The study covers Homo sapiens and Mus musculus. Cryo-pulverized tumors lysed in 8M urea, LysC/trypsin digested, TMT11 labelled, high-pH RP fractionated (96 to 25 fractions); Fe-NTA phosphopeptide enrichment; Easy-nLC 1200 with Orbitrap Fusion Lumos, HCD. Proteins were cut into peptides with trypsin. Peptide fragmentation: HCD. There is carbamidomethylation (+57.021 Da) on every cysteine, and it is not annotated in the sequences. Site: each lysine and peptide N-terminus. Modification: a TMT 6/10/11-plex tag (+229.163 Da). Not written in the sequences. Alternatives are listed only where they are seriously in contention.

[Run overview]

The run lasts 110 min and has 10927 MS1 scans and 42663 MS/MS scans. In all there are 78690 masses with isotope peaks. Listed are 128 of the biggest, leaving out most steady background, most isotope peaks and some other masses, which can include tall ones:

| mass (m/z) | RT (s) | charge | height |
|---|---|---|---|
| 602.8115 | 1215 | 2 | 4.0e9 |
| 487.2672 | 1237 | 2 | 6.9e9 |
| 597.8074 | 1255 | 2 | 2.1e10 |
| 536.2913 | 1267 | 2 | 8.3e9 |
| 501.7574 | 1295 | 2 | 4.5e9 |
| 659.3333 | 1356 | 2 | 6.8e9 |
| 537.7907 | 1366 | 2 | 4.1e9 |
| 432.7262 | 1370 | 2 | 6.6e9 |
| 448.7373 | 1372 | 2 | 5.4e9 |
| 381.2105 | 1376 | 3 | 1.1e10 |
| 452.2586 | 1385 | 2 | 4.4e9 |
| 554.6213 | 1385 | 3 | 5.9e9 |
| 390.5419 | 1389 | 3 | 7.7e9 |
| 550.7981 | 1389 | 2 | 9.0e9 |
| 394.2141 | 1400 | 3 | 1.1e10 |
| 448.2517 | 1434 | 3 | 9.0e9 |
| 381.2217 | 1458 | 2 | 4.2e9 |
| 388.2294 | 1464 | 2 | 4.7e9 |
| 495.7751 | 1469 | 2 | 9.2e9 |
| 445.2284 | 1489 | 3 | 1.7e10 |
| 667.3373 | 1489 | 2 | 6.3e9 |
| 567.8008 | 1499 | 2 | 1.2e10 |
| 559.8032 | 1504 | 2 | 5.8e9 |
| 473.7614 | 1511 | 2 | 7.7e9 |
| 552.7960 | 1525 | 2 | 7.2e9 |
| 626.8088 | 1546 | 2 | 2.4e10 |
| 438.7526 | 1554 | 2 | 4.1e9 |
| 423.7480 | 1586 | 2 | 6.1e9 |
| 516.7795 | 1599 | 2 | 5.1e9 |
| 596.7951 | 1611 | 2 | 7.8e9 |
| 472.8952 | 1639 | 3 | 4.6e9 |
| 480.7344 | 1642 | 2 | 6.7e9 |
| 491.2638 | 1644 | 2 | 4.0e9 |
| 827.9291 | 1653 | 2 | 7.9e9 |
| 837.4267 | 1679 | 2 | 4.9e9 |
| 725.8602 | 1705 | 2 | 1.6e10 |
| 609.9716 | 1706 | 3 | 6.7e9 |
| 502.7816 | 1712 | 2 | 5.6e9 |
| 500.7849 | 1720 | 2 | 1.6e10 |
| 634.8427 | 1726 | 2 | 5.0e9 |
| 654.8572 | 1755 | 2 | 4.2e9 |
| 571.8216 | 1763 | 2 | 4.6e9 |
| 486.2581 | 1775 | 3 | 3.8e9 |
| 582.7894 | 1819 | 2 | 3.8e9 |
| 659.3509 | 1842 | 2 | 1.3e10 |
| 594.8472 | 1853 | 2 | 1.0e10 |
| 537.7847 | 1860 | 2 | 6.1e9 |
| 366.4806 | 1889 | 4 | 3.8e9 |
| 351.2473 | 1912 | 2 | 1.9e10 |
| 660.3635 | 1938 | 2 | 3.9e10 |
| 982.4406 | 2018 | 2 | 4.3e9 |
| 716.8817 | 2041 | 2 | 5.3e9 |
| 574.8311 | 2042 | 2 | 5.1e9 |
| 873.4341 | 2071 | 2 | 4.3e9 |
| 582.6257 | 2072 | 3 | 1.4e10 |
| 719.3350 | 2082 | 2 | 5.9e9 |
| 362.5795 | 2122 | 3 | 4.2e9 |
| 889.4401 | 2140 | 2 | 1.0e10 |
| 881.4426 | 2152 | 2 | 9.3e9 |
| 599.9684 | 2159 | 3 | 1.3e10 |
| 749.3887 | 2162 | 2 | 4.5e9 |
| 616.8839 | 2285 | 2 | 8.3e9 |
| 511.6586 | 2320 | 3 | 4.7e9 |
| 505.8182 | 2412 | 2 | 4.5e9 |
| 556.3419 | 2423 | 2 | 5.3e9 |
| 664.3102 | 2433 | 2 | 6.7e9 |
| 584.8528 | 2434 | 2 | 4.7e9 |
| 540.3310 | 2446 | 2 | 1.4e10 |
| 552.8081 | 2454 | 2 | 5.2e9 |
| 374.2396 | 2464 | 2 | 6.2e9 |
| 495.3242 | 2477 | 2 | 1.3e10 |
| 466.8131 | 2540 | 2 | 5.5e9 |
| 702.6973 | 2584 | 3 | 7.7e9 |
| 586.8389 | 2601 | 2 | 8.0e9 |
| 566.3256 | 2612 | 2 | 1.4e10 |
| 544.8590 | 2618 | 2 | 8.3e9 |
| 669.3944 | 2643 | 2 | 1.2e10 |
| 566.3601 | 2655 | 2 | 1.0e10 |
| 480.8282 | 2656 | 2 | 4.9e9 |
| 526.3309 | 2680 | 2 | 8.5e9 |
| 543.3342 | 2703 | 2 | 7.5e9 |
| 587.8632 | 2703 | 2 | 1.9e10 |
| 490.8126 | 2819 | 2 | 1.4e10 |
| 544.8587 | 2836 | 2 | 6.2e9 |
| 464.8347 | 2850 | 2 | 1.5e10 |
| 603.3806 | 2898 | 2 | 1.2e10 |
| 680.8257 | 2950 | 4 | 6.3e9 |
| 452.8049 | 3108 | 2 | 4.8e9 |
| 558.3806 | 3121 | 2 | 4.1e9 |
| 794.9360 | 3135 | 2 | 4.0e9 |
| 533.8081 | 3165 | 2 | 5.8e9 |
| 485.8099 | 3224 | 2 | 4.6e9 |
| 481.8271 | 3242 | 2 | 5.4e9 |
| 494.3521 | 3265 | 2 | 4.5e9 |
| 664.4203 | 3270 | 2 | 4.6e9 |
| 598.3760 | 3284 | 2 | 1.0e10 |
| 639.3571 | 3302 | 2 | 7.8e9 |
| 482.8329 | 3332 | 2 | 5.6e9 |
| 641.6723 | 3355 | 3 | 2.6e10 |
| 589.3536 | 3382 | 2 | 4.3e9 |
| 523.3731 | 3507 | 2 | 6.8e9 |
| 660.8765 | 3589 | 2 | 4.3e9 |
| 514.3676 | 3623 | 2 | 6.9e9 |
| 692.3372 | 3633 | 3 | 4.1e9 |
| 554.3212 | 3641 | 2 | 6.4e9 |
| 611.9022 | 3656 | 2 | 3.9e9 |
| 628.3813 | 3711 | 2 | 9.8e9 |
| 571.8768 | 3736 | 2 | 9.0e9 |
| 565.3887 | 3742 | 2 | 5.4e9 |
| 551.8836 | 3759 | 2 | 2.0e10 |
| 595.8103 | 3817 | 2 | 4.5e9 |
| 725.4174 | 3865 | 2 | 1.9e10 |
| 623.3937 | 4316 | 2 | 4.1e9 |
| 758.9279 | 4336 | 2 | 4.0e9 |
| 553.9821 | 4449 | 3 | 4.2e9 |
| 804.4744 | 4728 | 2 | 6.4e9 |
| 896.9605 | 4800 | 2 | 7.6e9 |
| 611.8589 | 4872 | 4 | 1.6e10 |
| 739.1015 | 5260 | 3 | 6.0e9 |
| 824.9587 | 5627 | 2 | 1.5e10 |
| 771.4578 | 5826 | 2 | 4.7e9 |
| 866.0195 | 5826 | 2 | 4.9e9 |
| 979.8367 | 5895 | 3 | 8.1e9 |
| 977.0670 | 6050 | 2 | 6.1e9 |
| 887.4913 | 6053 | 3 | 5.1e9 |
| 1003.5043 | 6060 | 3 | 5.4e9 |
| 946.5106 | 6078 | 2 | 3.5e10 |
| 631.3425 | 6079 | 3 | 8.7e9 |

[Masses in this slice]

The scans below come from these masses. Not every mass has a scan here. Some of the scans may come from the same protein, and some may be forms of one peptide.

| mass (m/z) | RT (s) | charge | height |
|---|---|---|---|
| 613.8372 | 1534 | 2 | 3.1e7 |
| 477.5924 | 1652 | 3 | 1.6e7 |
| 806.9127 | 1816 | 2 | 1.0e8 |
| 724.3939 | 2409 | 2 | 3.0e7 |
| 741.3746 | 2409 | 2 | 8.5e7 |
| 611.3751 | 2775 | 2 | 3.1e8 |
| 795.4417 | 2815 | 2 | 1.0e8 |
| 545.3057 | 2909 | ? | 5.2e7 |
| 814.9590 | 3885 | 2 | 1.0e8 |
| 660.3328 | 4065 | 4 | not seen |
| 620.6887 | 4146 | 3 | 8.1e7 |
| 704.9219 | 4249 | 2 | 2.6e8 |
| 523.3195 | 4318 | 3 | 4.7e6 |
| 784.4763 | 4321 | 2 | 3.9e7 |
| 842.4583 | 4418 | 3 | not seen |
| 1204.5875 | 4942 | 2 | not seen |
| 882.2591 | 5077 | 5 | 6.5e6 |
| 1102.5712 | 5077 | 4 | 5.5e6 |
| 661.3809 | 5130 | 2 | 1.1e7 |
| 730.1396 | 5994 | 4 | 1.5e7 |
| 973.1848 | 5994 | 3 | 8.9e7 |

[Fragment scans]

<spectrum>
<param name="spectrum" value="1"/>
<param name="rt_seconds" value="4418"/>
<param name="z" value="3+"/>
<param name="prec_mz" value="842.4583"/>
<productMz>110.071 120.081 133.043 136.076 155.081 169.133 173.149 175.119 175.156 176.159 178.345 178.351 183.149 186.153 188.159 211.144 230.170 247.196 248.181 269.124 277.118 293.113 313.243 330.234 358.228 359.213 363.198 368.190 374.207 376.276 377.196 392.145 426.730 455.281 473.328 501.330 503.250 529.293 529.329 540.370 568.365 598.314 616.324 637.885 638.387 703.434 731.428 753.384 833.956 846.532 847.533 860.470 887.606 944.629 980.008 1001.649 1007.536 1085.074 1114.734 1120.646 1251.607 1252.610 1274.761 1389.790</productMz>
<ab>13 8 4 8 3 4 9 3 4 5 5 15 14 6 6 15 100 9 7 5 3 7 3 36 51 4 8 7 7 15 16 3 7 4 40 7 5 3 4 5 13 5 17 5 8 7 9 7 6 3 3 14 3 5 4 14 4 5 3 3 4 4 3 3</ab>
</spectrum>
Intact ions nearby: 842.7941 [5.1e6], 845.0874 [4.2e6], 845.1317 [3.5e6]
Assignments: 376.276: y1, 473.328: y2, 887.606: y4, 944.629: y5, 1001.649: y6, 501.330: y6(2+), 1114.734: y7, 1274.761: y8, 637.885: y8(2+), 1389.790: y9, 358.228: b1, 455.281: b2, 568.365: b3, 731.428: b4, 860.470: b5, 1007.536: b6, 1251.607: b8, 330.234: a1, 540.370: a3, 703.434: a4, 183.149: internal PL-28, 211.144: internal PL, 277.118: internal EF, 293.113: internal YE, 374.207: internal PLY, 392.145: internal FED, 503.250: internal PLYE, 529.329: internal GGGK, 120.081: imm(F), 133.043: imm(C(cam)), 136.076: imm(Y), 230.170: whole tag, 1252.610: b8+i
Ranking:
  QPLYEFEDCLGGGKPK, 99%

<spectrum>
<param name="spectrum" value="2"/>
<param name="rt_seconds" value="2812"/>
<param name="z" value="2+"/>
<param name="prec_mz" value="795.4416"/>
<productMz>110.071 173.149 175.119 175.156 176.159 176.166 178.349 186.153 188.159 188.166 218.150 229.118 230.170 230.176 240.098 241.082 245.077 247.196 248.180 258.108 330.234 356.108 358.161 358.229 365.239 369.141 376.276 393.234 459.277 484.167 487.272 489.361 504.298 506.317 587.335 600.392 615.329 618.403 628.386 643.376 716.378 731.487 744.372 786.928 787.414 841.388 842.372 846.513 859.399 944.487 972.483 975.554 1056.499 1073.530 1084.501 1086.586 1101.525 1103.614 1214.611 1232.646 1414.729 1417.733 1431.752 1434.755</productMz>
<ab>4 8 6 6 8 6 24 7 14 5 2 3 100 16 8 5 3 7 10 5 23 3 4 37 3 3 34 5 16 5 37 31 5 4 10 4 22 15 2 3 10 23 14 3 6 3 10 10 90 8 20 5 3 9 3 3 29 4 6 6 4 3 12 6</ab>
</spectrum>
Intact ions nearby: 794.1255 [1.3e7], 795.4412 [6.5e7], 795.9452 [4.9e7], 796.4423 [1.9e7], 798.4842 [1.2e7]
Assignments: 376.276: y1, 489.361: y2, 618.403: y3, 731.487: y4, 846.513: y5, 975.554: y6, 1103.614: y7, 1232.646: y8, 358.229: b1, 487.272: b2, 615.329: b3, 744.372: b4, 859.399: b5, 972.483: b6, 1101.525: b7, 1214.611: b8, 600.392: y3-18, 1086.586: y7-17, 841.388: b5-18, 842.372: b5-17, 1084.501: b7-17, 330.234: a1, 459.277: a2, 587.335: a3, 716.378: a4, 944.487: a6, 1073.530: a7, 786.928: precursor-17(2+), 229.118: internal DL, 240.098: internal EQ-18, 245.077: internal ED, 258.108: internal EQ, 358.161: internal EDL, 230.170: whole tag
Ranking:
  QEQEDLELK, 99%

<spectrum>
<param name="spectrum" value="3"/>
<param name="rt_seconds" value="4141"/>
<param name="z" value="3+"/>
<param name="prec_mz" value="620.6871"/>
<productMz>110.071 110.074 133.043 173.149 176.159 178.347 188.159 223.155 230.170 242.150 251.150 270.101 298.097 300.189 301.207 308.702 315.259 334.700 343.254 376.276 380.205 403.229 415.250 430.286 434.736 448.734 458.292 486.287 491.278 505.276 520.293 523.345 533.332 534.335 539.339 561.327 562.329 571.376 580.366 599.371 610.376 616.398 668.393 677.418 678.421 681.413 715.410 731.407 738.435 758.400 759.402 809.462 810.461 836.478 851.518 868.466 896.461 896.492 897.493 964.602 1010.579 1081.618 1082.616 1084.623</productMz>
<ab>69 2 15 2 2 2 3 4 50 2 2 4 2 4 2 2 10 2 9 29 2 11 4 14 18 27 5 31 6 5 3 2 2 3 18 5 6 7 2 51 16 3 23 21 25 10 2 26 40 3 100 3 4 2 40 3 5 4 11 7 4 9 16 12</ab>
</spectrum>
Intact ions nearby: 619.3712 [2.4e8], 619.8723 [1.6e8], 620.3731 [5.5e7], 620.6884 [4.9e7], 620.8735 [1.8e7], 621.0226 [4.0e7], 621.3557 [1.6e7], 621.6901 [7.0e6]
Assignments: 376.276: y1, 539.339: y2, 610.376: y3, 681.413: y4, 738.435: y5, 851.518: y6, 964.602: y7, 301.207: b1, 415.250: b3, 486.287: b4, 599.371: b5, 759.402: b6, 896.461: b7, 448.734: b7(2+), 505.276: b8(2+), 458.292: a4, 571.376: a5, 731.407: a6, 868.466: a7, 223.155: internal HI-28, 242.150: internal GAL, 251.150: internal HI, 270.101: internal CH-28, 298.097: internal CH, 110.071: imm(H), 133.043: imm(C(cam)), 230.170: whole tag
Ranking:
  AGGALCHILGAAYK, 99%

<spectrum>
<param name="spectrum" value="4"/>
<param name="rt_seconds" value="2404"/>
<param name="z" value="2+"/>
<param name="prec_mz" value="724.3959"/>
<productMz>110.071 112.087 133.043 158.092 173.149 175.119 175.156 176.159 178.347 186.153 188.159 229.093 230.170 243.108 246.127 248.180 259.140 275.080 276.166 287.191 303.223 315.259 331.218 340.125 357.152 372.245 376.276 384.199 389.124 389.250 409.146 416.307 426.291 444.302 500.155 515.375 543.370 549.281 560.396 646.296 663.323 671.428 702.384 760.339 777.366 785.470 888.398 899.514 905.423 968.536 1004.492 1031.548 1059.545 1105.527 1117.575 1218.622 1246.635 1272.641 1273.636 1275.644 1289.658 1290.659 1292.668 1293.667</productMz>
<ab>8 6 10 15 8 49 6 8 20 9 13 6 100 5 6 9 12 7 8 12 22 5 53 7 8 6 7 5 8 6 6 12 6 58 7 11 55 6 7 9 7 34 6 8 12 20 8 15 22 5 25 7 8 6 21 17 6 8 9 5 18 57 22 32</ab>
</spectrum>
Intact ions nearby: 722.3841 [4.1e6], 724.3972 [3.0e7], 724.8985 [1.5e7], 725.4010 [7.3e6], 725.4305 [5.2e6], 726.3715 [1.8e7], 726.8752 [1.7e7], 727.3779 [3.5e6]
Assignments: 175.119: y1, 276.166: y2, 389.250: y3, 549.281: y4, 663.323: y5, 777.366: y6, 905.423: y7, 1004.492: y8, 1117.575: y9, 331.218: b1, 444.302: b2, 543.370: b3, 671.428: b4, 785.470: b5, 899.514: b6, 1059.545: b7, 158.092: y1-17, 259.140: y2-17, 646.296: y5-17, 760.339: y6-17, 888.398: y7-17, 426.291: b2-18, 303.223: a1, 416.307: a2, 515.375: a3, 1031.548: a7, 229.093: internal NN, 243.108: internal QN, 275.080: internal NC, 357.152: internal QNN, 389.124: internal NNC, 112.087: imm(R-17), 133.043: imm(C(cam)), 230.170: whole tag
Ranking:
  TLVQNNCLTR, 99%

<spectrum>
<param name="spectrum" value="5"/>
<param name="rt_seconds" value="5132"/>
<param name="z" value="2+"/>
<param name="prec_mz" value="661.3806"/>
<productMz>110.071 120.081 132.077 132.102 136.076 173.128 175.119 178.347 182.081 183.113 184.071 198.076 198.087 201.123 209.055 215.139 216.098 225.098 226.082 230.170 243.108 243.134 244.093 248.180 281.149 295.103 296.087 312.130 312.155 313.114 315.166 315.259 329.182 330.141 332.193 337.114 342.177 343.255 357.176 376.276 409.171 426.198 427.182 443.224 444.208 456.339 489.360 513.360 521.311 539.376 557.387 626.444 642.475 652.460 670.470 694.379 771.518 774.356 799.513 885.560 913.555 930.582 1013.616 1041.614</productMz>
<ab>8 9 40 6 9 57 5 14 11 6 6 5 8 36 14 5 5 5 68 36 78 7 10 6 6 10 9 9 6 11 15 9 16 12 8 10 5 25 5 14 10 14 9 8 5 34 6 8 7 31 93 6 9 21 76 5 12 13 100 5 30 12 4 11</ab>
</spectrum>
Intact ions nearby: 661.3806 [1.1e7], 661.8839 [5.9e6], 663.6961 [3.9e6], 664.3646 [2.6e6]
Assignments: 182.081: y1, 281.149: y2, 343.255: b1, 456.339: b2, 557.387: b3, 670.470: b4, 799.513: b5, 913.555: b6, 1041.614: b7, 539.376: b3-18, 652.460: b4-18, 315.259: a1, 642.475: a4, 771.518: a5, 885.560: a6, 1013.616: a7, 342.177: internal NQV, 357.176: internal LEN, 136.076: imm(Y), 230.170: whole tag
Ranking:
  ILTLENQVY, 99%

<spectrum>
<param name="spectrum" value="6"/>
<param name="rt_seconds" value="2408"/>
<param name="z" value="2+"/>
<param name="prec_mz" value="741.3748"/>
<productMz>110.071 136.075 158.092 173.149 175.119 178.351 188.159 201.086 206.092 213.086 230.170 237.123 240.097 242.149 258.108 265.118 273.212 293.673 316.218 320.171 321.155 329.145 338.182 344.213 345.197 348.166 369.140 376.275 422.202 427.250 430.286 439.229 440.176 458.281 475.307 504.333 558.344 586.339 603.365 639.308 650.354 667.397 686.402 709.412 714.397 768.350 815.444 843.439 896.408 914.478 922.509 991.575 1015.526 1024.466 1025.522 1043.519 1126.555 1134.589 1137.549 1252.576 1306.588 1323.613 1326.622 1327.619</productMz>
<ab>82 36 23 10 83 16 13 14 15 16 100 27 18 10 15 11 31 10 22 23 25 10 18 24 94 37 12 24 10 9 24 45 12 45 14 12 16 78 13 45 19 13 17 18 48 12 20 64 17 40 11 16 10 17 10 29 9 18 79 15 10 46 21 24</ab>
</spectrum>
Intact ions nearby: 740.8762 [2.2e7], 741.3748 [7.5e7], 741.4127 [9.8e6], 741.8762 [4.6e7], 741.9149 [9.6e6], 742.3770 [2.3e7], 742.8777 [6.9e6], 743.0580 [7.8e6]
Assignments: 175.119: y1, 338.182: y2, 439.229: y3, 639.308: y5, 768.350: y6, 896.408: y7, 1024.466: y8, 1137.549: y9, 345.197: b1, 458.281: b2, 586.339: b3, 714.397: b4, 843.439: b5, 914.478: b6, 1043.519: b7, 158.092: y1-17, 320.171: y2-18, 321.155: y2-17, 422.202: y3-17, 1126.555: b8-18, 430.286: a2, 558.344: a3, 686.402: a4, 815.444: a5, 1015.526: a7, 201.086: internal EA, 237.123: internal TY-28, 240.097: internal QE-18, 242.149: internal LQ, 258.108: internal QE, 265.118: internal TY, 329.145: internal QEA, 136.075: imm(Y), 230.170: whole tag
Ranking:
  DLQQEAETYR, 99%

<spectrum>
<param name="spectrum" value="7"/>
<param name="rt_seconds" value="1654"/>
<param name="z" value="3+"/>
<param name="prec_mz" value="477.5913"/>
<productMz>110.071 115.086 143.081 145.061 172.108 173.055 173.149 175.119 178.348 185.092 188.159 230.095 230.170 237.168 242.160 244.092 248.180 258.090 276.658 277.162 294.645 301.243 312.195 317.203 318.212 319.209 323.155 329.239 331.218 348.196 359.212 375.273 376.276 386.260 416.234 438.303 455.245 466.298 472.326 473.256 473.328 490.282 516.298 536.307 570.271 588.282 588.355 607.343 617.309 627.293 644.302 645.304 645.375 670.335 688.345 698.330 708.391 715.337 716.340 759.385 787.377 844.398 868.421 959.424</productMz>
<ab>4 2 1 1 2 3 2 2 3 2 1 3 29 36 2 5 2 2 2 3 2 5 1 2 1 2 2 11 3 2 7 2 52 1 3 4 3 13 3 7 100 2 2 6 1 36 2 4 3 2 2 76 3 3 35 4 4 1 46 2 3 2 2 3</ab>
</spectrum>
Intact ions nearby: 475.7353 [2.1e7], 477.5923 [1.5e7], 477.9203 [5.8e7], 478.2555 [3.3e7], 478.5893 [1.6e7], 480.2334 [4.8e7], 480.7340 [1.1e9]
Assignments: 376.276: y1, 536.307: y2, 607.343: y3, 708.391: y4, 868.421: y5, 329.239: b1, 466.298: b2, 301.243: a1, 438.303: a2, 110.071: imm(H), 230.170: whole tag
Ranking:
  VHPCTACK, 99%

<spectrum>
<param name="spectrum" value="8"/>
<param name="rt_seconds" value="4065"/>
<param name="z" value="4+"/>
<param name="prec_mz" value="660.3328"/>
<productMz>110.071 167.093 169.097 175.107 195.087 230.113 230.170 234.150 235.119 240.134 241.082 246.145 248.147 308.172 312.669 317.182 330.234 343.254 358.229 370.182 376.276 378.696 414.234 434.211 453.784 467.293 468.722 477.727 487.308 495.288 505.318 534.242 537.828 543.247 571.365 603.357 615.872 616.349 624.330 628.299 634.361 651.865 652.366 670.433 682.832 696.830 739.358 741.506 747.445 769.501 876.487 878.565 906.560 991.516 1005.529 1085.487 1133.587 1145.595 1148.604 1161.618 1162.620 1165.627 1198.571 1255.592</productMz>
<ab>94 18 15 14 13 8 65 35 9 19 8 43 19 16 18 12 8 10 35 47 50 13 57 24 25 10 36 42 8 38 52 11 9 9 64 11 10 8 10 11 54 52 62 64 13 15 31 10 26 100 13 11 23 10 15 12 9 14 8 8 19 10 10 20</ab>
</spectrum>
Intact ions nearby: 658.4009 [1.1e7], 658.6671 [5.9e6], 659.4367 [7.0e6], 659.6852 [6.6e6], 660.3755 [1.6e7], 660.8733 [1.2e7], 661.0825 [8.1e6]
Assignments: 376.276: y1, 505.318: y2, 634.361: y3, 747.445: y4, 876.487: y5, 1005.529: y6, 1133.587: y7, 358.229: b1, 495.288: b2, 248.147: b2(2+), 624.330: b3, 312.669: b3(2+), 739.358: b4, 370.182: b4(2+), 434.211: b5(2+), 477.727: b6(2+), 1085.487: b7, 543.247: b7(2+), 1198.571: b8, 1255.592: b9, 628.299: b9(2+), 696.830: b10(2+), 487.308: y2-18, 616.349: y3-18, 468.722: b6-18(2+), 534.242: b7-18(2+), 330.234: a1, 467.293: a2, 167.093: internal GH-28, 195.087: internal GH, 308.172: internal IGH, 110.071: imm(H), 230.170: whole tag
Ranking:
  QHEDQSMIGHLQEELEEK, 99%

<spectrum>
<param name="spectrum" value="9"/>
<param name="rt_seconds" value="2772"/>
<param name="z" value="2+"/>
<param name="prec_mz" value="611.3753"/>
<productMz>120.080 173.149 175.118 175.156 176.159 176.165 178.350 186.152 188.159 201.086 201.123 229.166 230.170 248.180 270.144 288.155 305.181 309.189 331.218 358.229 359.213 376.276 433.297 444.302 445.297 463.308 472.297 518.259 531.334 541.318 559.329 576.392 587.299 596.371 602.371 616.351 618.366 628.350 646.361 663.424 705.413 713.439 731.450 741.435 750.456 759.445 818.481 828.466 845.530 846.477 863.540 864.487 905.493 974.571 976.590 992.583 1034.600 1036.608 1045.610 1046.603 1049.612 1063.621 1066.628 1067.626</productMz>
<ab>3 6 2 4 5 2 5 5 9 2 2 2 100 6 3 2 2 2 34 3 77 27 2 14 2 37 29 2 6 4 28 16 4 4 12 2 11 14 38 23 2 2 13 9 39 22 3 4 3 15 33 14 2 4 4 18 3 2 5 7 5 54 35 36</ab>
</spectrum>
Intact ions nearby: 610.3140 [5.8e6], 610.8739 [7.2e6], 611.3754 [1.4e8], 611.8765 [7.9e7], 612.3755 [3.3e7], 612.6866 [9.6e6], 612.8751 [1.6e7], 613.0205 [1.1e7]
Assignments: 376.276: y1, 463.308: y2, 576.392: y3, 663.424: y4, 750.456: y5, 863.540: y6, 359.213: b1, 472.297: b2, 559.329: b3, 646.361: b4, 759.445: b5, 846.477: b6, 445.297: y2-18, 845.530: y6-18, 541.318: b3-18, 628.350: b4-18, 741.435: b5-18, 828.466: b6-18, 331.218: a1, 444.302: a2, 531.334: a3, 618.366: a4, 731.450: a5, 818.481: a6, 602.371: precursor-18(2+), 201.123: internal IS, 270.144: internal ISS-18, 288.155: internal ISS, 230.170: whole tag
Ranking:
  EISSLSK, 50%
  ELSSLSK, 50%
The sequence fits with Ile and with Leu.

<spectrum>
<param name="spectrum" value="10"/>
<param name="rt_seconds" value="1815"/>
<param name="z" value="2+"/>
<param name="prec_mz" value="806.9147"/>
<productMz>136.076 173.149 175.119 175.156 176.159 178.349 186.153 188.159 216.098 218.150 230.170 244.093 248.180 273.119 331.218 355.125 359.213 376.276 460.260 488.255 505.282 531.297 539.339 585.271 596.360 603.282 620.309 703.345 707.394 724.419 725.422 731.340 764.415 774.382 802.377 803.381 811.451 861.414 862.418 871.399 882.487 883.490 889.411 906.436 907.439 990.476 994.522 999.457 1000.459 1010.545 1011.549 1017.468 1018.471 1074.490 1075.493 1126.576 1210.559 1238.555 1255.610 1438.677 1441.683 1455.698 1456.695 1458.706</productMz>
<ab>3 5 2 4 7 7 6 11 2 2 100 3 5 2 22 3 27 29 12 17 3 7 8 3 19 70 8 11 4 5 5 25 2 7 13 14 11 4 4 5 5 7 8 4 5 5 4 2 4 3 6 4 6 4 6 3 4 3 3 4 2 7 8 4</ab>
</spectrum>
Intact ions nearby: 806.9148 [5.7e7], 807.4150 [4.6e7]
Assignments: 376.276: y1, 539.339: y2, 596.360: y3, 724.419: y4, 811.451: y5, 882.487: y6, 1010.545: y7, 359.213: b1, 488.255: b2, 603.282: b3, 731.340: b4, 802.377: b5, 889.411: b6, 1017.468: b7, 1074.490: b8, 707.394: y4-17, 585.271: b3-18, 871.399: b6-18, 999.457: b7-18, 331.218: a1, 460.260: a2, 703.345: a4, 774.382: a5, 861.414: a6, 216.098: internal SQ, 244.093: internal DQ, 273.119: internal SQG, 136.076: imm(Y), 230.170: whole tag
Ranking:
  EEDQASQGYK, 99%

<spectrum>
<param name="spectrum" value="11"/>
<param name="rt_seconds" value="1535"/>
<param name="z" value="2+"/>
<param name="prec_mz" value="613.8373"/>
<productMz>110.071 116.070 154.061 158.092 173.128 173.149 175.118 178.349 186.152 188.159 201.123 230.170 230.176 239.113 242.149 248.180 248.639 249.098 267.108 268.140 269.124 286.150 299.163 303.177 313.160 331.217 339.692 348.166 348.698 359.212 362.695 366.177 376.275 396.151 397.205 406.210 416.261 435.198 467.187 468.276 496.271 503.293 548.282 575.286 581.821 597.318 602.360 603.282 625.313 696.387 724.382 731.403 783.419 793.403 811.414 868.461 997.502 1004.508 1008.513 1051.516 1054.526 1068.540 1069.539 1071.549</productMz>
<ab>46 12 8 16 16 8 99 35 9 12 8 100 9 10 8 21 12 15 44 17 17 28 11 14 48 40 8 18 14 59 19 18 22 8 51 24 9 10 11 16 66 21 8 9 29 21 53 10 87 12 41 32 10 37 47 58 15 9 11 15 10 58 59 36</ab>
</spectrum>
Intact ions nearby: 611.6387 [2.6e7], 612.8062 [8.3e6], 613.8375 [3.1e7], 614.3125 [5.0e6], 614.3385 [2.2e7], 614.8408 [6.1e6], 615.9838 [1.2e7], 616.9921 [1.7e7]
Assignments: 175.118: y1, 303.177: y2, 416.261: y3, 503.293: y4, 602.360: y5, 731.403: y6, 868.461: y7, 359.212: b1, 496.271: b2, 625.313: b3, 724.382: b4, 362.695: b4(2+), 811.414: b5, 406.210: b5(2+), 158.092: y1-17, 286.150: y2-17, 793.403: b5-18, 397.205: b5-18(2+), 331.217: a1, 468.276: a2, 597.318: a3, 696.387: a4, 783.419: a5, 173.128: internal SI-28, 201.123: internal SI, 239.113: internal HE-28, 242.149: internal IQ, 249.098: internal HE-18, 267.108: internal HE, 348.166: internal HEV-18, 366.177: internal HEV, 110.071: imm(H), 230.170: whole tag
Ranking:
  EHEVSIQR, 99%

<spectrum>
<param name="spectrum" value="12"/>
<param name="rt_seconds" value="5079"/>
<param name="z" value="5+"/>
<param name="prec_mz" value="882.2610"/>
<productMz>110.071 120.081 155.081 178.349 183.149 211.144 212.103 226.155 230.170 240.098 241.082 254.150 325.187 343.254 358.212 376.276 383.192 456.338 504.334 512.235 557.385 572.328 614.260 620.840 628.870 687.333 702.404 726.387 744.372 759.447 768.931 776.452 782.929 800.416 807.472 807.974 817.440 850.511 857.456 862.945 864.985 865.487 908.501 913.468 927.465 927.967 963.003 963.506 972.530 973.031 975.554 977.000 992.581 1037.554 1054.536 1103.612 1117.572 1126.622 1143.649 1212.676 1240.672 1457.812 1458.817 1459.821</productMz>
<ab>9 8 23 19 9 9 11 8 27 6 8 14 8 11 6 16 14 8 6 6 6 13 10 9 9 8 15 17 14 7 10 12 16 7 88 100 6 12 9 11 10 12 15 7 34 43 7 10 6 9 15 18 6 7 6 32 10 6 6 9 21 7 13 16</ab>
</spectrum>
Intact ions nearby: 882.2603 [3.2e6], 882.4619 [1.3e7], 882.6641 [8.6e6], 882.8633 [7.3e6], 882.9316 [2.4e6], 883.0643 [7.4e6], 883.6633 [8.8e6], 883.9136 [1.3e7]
Assignments: 376.276: y1, 776.452: y5, 1143.649: y9, 572.328: y9(2+), 628.870: y10(2+), 702.404: y11(2+), 807.472: y13(2+), 864.985: y14(2+), 908.501: y15(2+), 972.530: y16(2+), 343.254: b1, 456.338: b2, 557.385: b3, 975.554: b7, 1103.612: b8, 1240.672: b9, 620.840: b9(2+), 726.387: b11(2+), 782.929: b12(2+), 862.945: b13(2+), 927.465: b14(2+), 977.000: b15(2+), 1126.622: y9-17, 1212.676: a9, 155.081: internal PG, 183.149: internal PL-28, 211.144: internal PL, 212.103: internal PN, 254.150: internal VPG, 325.187: internal PNL, 358.212: internal PLF, 383.192: internal EVPG, 512.235: internal PGVEE, 614.260: internal PNLCE, 110.071: imm(H), 120.081: imm(F), 230.170: whole tag, 807.974: y13(2+)+i, 865.487: y14(2+)+i, 927.967: b14(2+)+i, 973.031: y16(2+)+i
Ranking:
  LLTTSTEQHPNLCEVPGVEEQSDPLFIGGPRPTMAK, 99%

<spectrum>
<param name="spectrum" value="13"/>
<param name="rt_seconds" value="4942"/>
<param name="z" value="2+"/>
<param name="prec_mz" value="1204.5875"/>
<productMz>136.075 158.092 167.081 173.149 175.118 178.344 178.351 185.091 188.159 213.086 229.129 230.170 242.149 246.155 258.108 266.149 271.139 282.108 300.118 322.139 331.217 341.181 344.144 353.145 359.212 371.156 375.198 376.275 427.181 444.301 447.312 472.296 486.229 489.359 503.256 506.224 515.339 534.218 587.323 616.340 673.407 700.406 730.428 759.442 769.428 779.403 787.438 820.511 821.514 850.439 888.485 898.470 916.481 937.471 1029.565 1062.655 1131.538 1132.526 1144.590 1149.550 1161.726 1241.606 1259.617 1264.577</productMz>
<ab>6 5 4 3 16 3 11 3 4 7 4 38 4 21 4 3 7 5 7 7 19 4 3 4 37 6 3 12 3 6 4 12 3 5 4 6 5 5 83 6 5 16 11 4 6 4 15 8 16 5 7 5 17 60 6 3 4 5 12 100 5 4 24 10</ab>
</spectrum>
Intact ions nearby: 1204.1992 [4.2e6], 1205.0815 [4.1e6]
Assignments: 175.118: y1, 246.155: y2, 375.198: y3, 503.256: y4, 616.340: y5, 779.403: y6, 850.439: y7, 937.471: y8, 1149.550: y10, 1264.577: y11, 359.212: b1, 472.296: b2, 587.323: b3, 700.406: b4, 787.438: b5, 916.481: b6, 1029.565: b7, 1144.590: b8, 1259.617: b9, 158.092: y1-17, 229.129: y2-17, 486.229: y4-17, 1131.538: y10-18, 1132.526: y10-17, 769.428: b5-18, 898.470: b6-18, 1241.606: b9-18, 331.217: a1, 444.301: a2, 759.442: a5, 888.485: a6, 185.091: internal DP-28, 213.086: internal DP, 242.149: internal LQ, 258.108: internal QE, 282.108: internal PDS-18, 300.118: internal PDS, 322.139: internal SAY, 344.144: internal LDD, 371.156: internal PDSA, 534.218: internal PDSAY, 136.075: imm(Y), 230.170: whole tag
Ranking:
  ELDLSELDDPDSAYLQEAR, 99%

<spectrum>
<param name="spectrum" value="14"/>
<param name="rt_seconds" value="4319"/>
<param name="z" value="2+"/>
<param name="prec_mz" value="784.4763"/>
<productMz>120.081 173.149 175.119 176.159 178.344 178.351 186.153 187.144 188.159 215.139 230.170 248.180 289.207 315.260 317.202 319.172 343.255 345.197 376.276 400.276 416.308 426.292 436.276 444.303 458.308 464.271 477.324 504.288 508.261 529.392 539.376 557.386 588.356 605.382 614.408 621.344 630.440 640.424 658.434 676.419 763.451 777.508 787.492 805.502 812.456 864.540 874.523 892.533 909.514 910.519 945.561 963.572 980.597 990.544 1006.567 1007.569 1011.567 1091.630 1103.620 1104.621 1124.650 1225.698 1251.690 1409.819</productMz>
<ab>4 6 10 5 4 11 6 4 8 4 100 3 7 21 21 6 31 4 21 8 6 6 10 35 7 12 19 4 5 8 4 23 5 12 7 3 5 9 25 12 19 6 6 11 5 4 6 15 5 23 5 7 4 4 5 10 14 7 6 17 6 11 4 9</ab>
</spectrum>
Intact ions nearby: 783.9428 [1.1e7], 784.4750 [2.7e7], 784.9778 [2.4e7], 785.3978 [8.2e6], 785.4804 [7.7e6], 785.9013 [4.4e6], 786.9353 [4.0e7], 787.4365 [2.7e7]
Assignments: 376.276: y1, 477.324: y2, 605.382: y3, 676.419: y4, 763.451: y5, 910.519: y6, 1011.567: y7, 1124.650: y8, 1225.698: y9, 343.255: b1, 444.303: b2, 557.386: b3, 658.434: b4, 805.502: b5, 892.533: b6, 963.572: b7, 1091.630: b8, 588.356: y3-17, 426.292: b2-18, 539.376: b3-18, 640.424: b4-18, 787.492: b5-18, 874.523: b6-18, 945.561: b7-18, 315.260: a1, 416.308: a2, 529.392: a3, 630.440: a4, 777.508: a5, 864.540: a6, 187.144: internal TL-28, 215.139: internal TL, 120.081: imm(F), 230.170: whole tag
Ranking:
  LTLTFSAQTK, 99%
Likely interfering peptide: SFPPPGPAEGLLR [z=2] - 175.119: y1, 458.308: y4, 464.271: b2, 812.456: b6, 909.514: y9, 1006.567: y10, 1103.620: y11

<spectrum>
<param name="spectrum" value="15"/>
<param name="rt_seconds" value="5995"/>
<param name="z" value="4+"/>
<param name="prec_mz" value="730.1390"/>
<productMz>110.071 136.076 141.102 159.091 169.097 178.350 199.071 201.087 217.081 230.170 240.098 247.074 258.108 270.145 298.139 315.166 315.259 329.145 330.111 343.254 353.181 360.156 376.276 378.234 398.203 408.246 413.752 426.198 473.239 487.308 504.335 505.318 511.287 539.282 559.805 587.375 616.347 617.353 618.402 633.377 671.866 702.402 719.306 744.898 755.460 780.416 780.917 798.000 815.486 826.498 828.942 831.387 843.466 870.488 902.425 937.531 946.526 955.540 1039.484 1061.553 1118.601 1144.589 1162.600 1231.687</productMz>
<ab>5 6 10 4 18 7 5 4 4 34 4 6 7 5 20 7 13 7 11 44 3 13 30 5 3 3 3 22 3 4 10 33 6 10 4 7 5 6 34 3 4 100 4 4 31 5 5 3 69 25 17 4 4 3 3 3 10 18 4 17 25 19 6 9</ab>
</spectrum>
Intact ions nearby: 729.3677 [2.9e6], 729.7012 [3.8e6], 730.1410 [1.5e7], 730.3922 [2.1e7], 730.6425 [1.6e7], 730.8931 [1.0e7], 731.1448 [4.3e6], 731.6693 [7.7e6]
Assignments: 376.276: y1, 505.318: y2, 618.402: y3, 755.460: y4, 378.234: y4(2+), 826.498: y5, 413.752: y5(2+), 955.540: y6, 1118.601: y7, 559.805: y7(2+), 1231.687: y8, 616.347: y8(2+), 744.898: y10(2+), 780.416: y11(2+), 828.942: y12(2+), 343.254: b1, 587.375: b3, 702.402: b4, 815.486: b5, 946.526: b6, 1061.553: b7, 1162.600: b8, 487.308: y2-18, 937.531: y6-18, 671.866: y9-17(2+), 1144.589: b8-18, 315.259: a1, 141.102: internal PA-28, 169.097: internal PA, 199.071: internal DT-18, 201.087: internal AE, 217.081: internal DT, 240.098: internal EQ-18, 247.074: internal MD, 258.108: internal EQ, 298.139: internal PAE, 329.145: internal AEQ, 360.156: internal PFD, 426.198: internal PAEQ, 473.239: internal PFDL, 539.282: internal PAEQL, 719.306: internal PFDLMD, 110.071: imm(H), 136.076: imm(Y), 230.170: whole tag, 780.917: y11(2+)+i
Ranking:
  IPFDLMDTVPAEQLYEAHLEK, 99%

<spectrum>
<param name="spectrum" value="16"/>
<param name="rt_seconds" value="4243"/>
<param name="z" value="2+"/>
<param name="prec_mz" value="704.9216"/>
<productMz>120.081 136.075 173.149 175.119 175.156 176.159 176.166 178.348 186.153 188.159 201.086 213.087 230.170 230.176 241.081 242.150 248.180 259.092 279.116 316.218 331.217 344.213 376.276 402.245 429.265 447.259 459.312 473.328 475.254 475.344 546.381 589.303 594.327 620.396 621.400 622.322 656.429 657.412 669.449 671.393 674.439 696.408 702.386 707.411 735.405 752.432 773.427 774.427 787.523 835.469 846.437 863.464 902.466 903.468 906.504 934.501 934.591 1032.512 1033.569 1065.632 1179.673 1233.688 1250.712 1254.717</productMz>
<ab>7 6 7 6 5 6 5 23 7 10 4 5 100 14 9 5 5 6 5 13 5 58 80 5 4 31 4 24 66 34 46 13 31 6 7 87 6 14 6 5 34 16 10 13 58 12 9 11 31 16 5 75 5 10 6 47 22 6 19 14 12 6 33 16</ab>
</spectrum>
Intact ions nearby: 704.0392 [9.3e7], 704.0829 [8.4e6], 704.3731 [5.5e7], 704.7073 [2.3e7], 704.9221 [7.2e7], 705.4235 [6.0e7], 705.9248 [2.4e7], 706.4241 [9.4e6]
Assignments: 376.276: y1, 475.344: y2, 546.381: y3, 674.439: y4, 787.523: y5, 934.591: y6, 1065.632: y7, 344.213: b1, 475.254: b2, 622.322: b3, 735.405: b4, 863.464: b5, 934.501: b6, 1033.569: b7, 656.429: y4-18, 657.412: y4-17, 846.437: b5-17, 316.218: a1, 447.259: a2, 594.327: a3, 707.411: a4, 835.469: a5, 906.504: a6, 696.408: precursor-17(2+), 242.150: internal LQ, 279.116: internal MF, 120.081: imm(F), 230.170: whole tag
Ranking:
  NMFLQAVK, 99%

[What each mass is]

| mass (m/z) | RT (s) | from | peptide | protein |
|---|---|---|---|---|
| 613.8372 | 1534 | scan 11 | EHEVSIQR | GOLGA4 |
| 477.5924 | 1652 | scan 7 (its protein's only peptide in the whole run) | VHPCTACK | Sp100 (rests on one peptide) |
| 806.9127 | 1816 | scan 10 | EEDQASQGYK | ARHGAP35 |
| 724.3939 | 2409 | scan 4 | TLVQNNCLTR | SMARCC1 |
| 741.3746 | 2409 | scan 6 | DLQQEAETYR | GOLGA4 |
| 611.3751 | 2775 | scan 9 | EISSLSK (I or L uncertain) | GOLGA4 (or a close relative) |
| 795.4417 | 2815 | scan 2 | QEQEDLELK | GOLGA4 |
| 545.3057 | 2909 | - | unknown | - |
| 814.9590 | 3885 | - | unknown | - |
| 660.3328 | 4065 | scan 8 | QHEDQSMIGHLQEELEEK | GOLGA4 |
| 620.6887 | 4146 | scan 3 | AGGALCHILGAAYK | SMARCC1 |
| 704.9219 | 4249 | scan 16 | NMFLQAVK | DIAPH1 |
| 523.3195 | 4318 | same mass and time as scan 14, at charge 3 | LTLTFSAQTK | DIAPH1 |
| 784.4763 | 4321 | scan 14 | LTLTFSAQTK | DIAPH1 |
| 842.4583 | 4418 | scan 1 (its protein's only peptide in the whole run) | QPLYEFEDCLGGGKPK | ATG7 (rests on one peptide) |
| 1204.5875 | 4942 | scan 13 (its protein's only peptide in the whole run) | ELDLSELDDPDSAYLQEAR | DAXX (rests on one peptide) |
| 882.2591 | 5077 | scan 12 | LLTTSTEQHPNLCEVPGVEEQSDPLFIGGPRPTMAK | GSTCD |
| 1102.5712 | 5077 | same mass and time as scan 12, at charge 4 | LLTTSTEQHPNLCEVPGVEEQSDPLFIGGPRPTMAK | GSTCD |
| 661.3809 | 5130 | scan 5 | ILTLENQVY | GOLGA4 |
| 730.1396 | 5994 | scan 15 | IPFDLMDTVPAEQLYEAHLEK | ARHGAP35 |
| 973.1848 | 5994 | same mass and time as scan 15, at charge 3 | IPFDLMDTVPAEQLYEAHLEK | ARHGAP35 |

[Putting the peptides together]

- Scans 2, 5, 6, 8, 9 and 11: 6 peptides of Golgin subfamily A member 4 (GOLGA4, Q13439). These scans cover residues 557-566, 742-749, 1368-1374, 1587-1595, 1787-1804 and 1981-1989 of its 2230 residues. 1 of the peptides could also come from a close relative.
- Scans 3 and 4: 2 peptides of SWI/SNF complex subunit SMARCC1 (SMARCC1, Q92922). These scans cover residues 114-127 and 158-167 of its 1105 residues.
- Scans 10 and 15: 2 peptides of Rho GTPase-activating protein 35 (ARHGAP35, Q9NRY4). These scans cover residues 402-422 and 1190-1199 of its 1499 residues.
- Scans 14 and 16: 2 peptides of Protein diaphanous homolog 1 (DIAPH1, O60610). These scans cover residues 815-824 and 1143-1150 of its 1272 residues.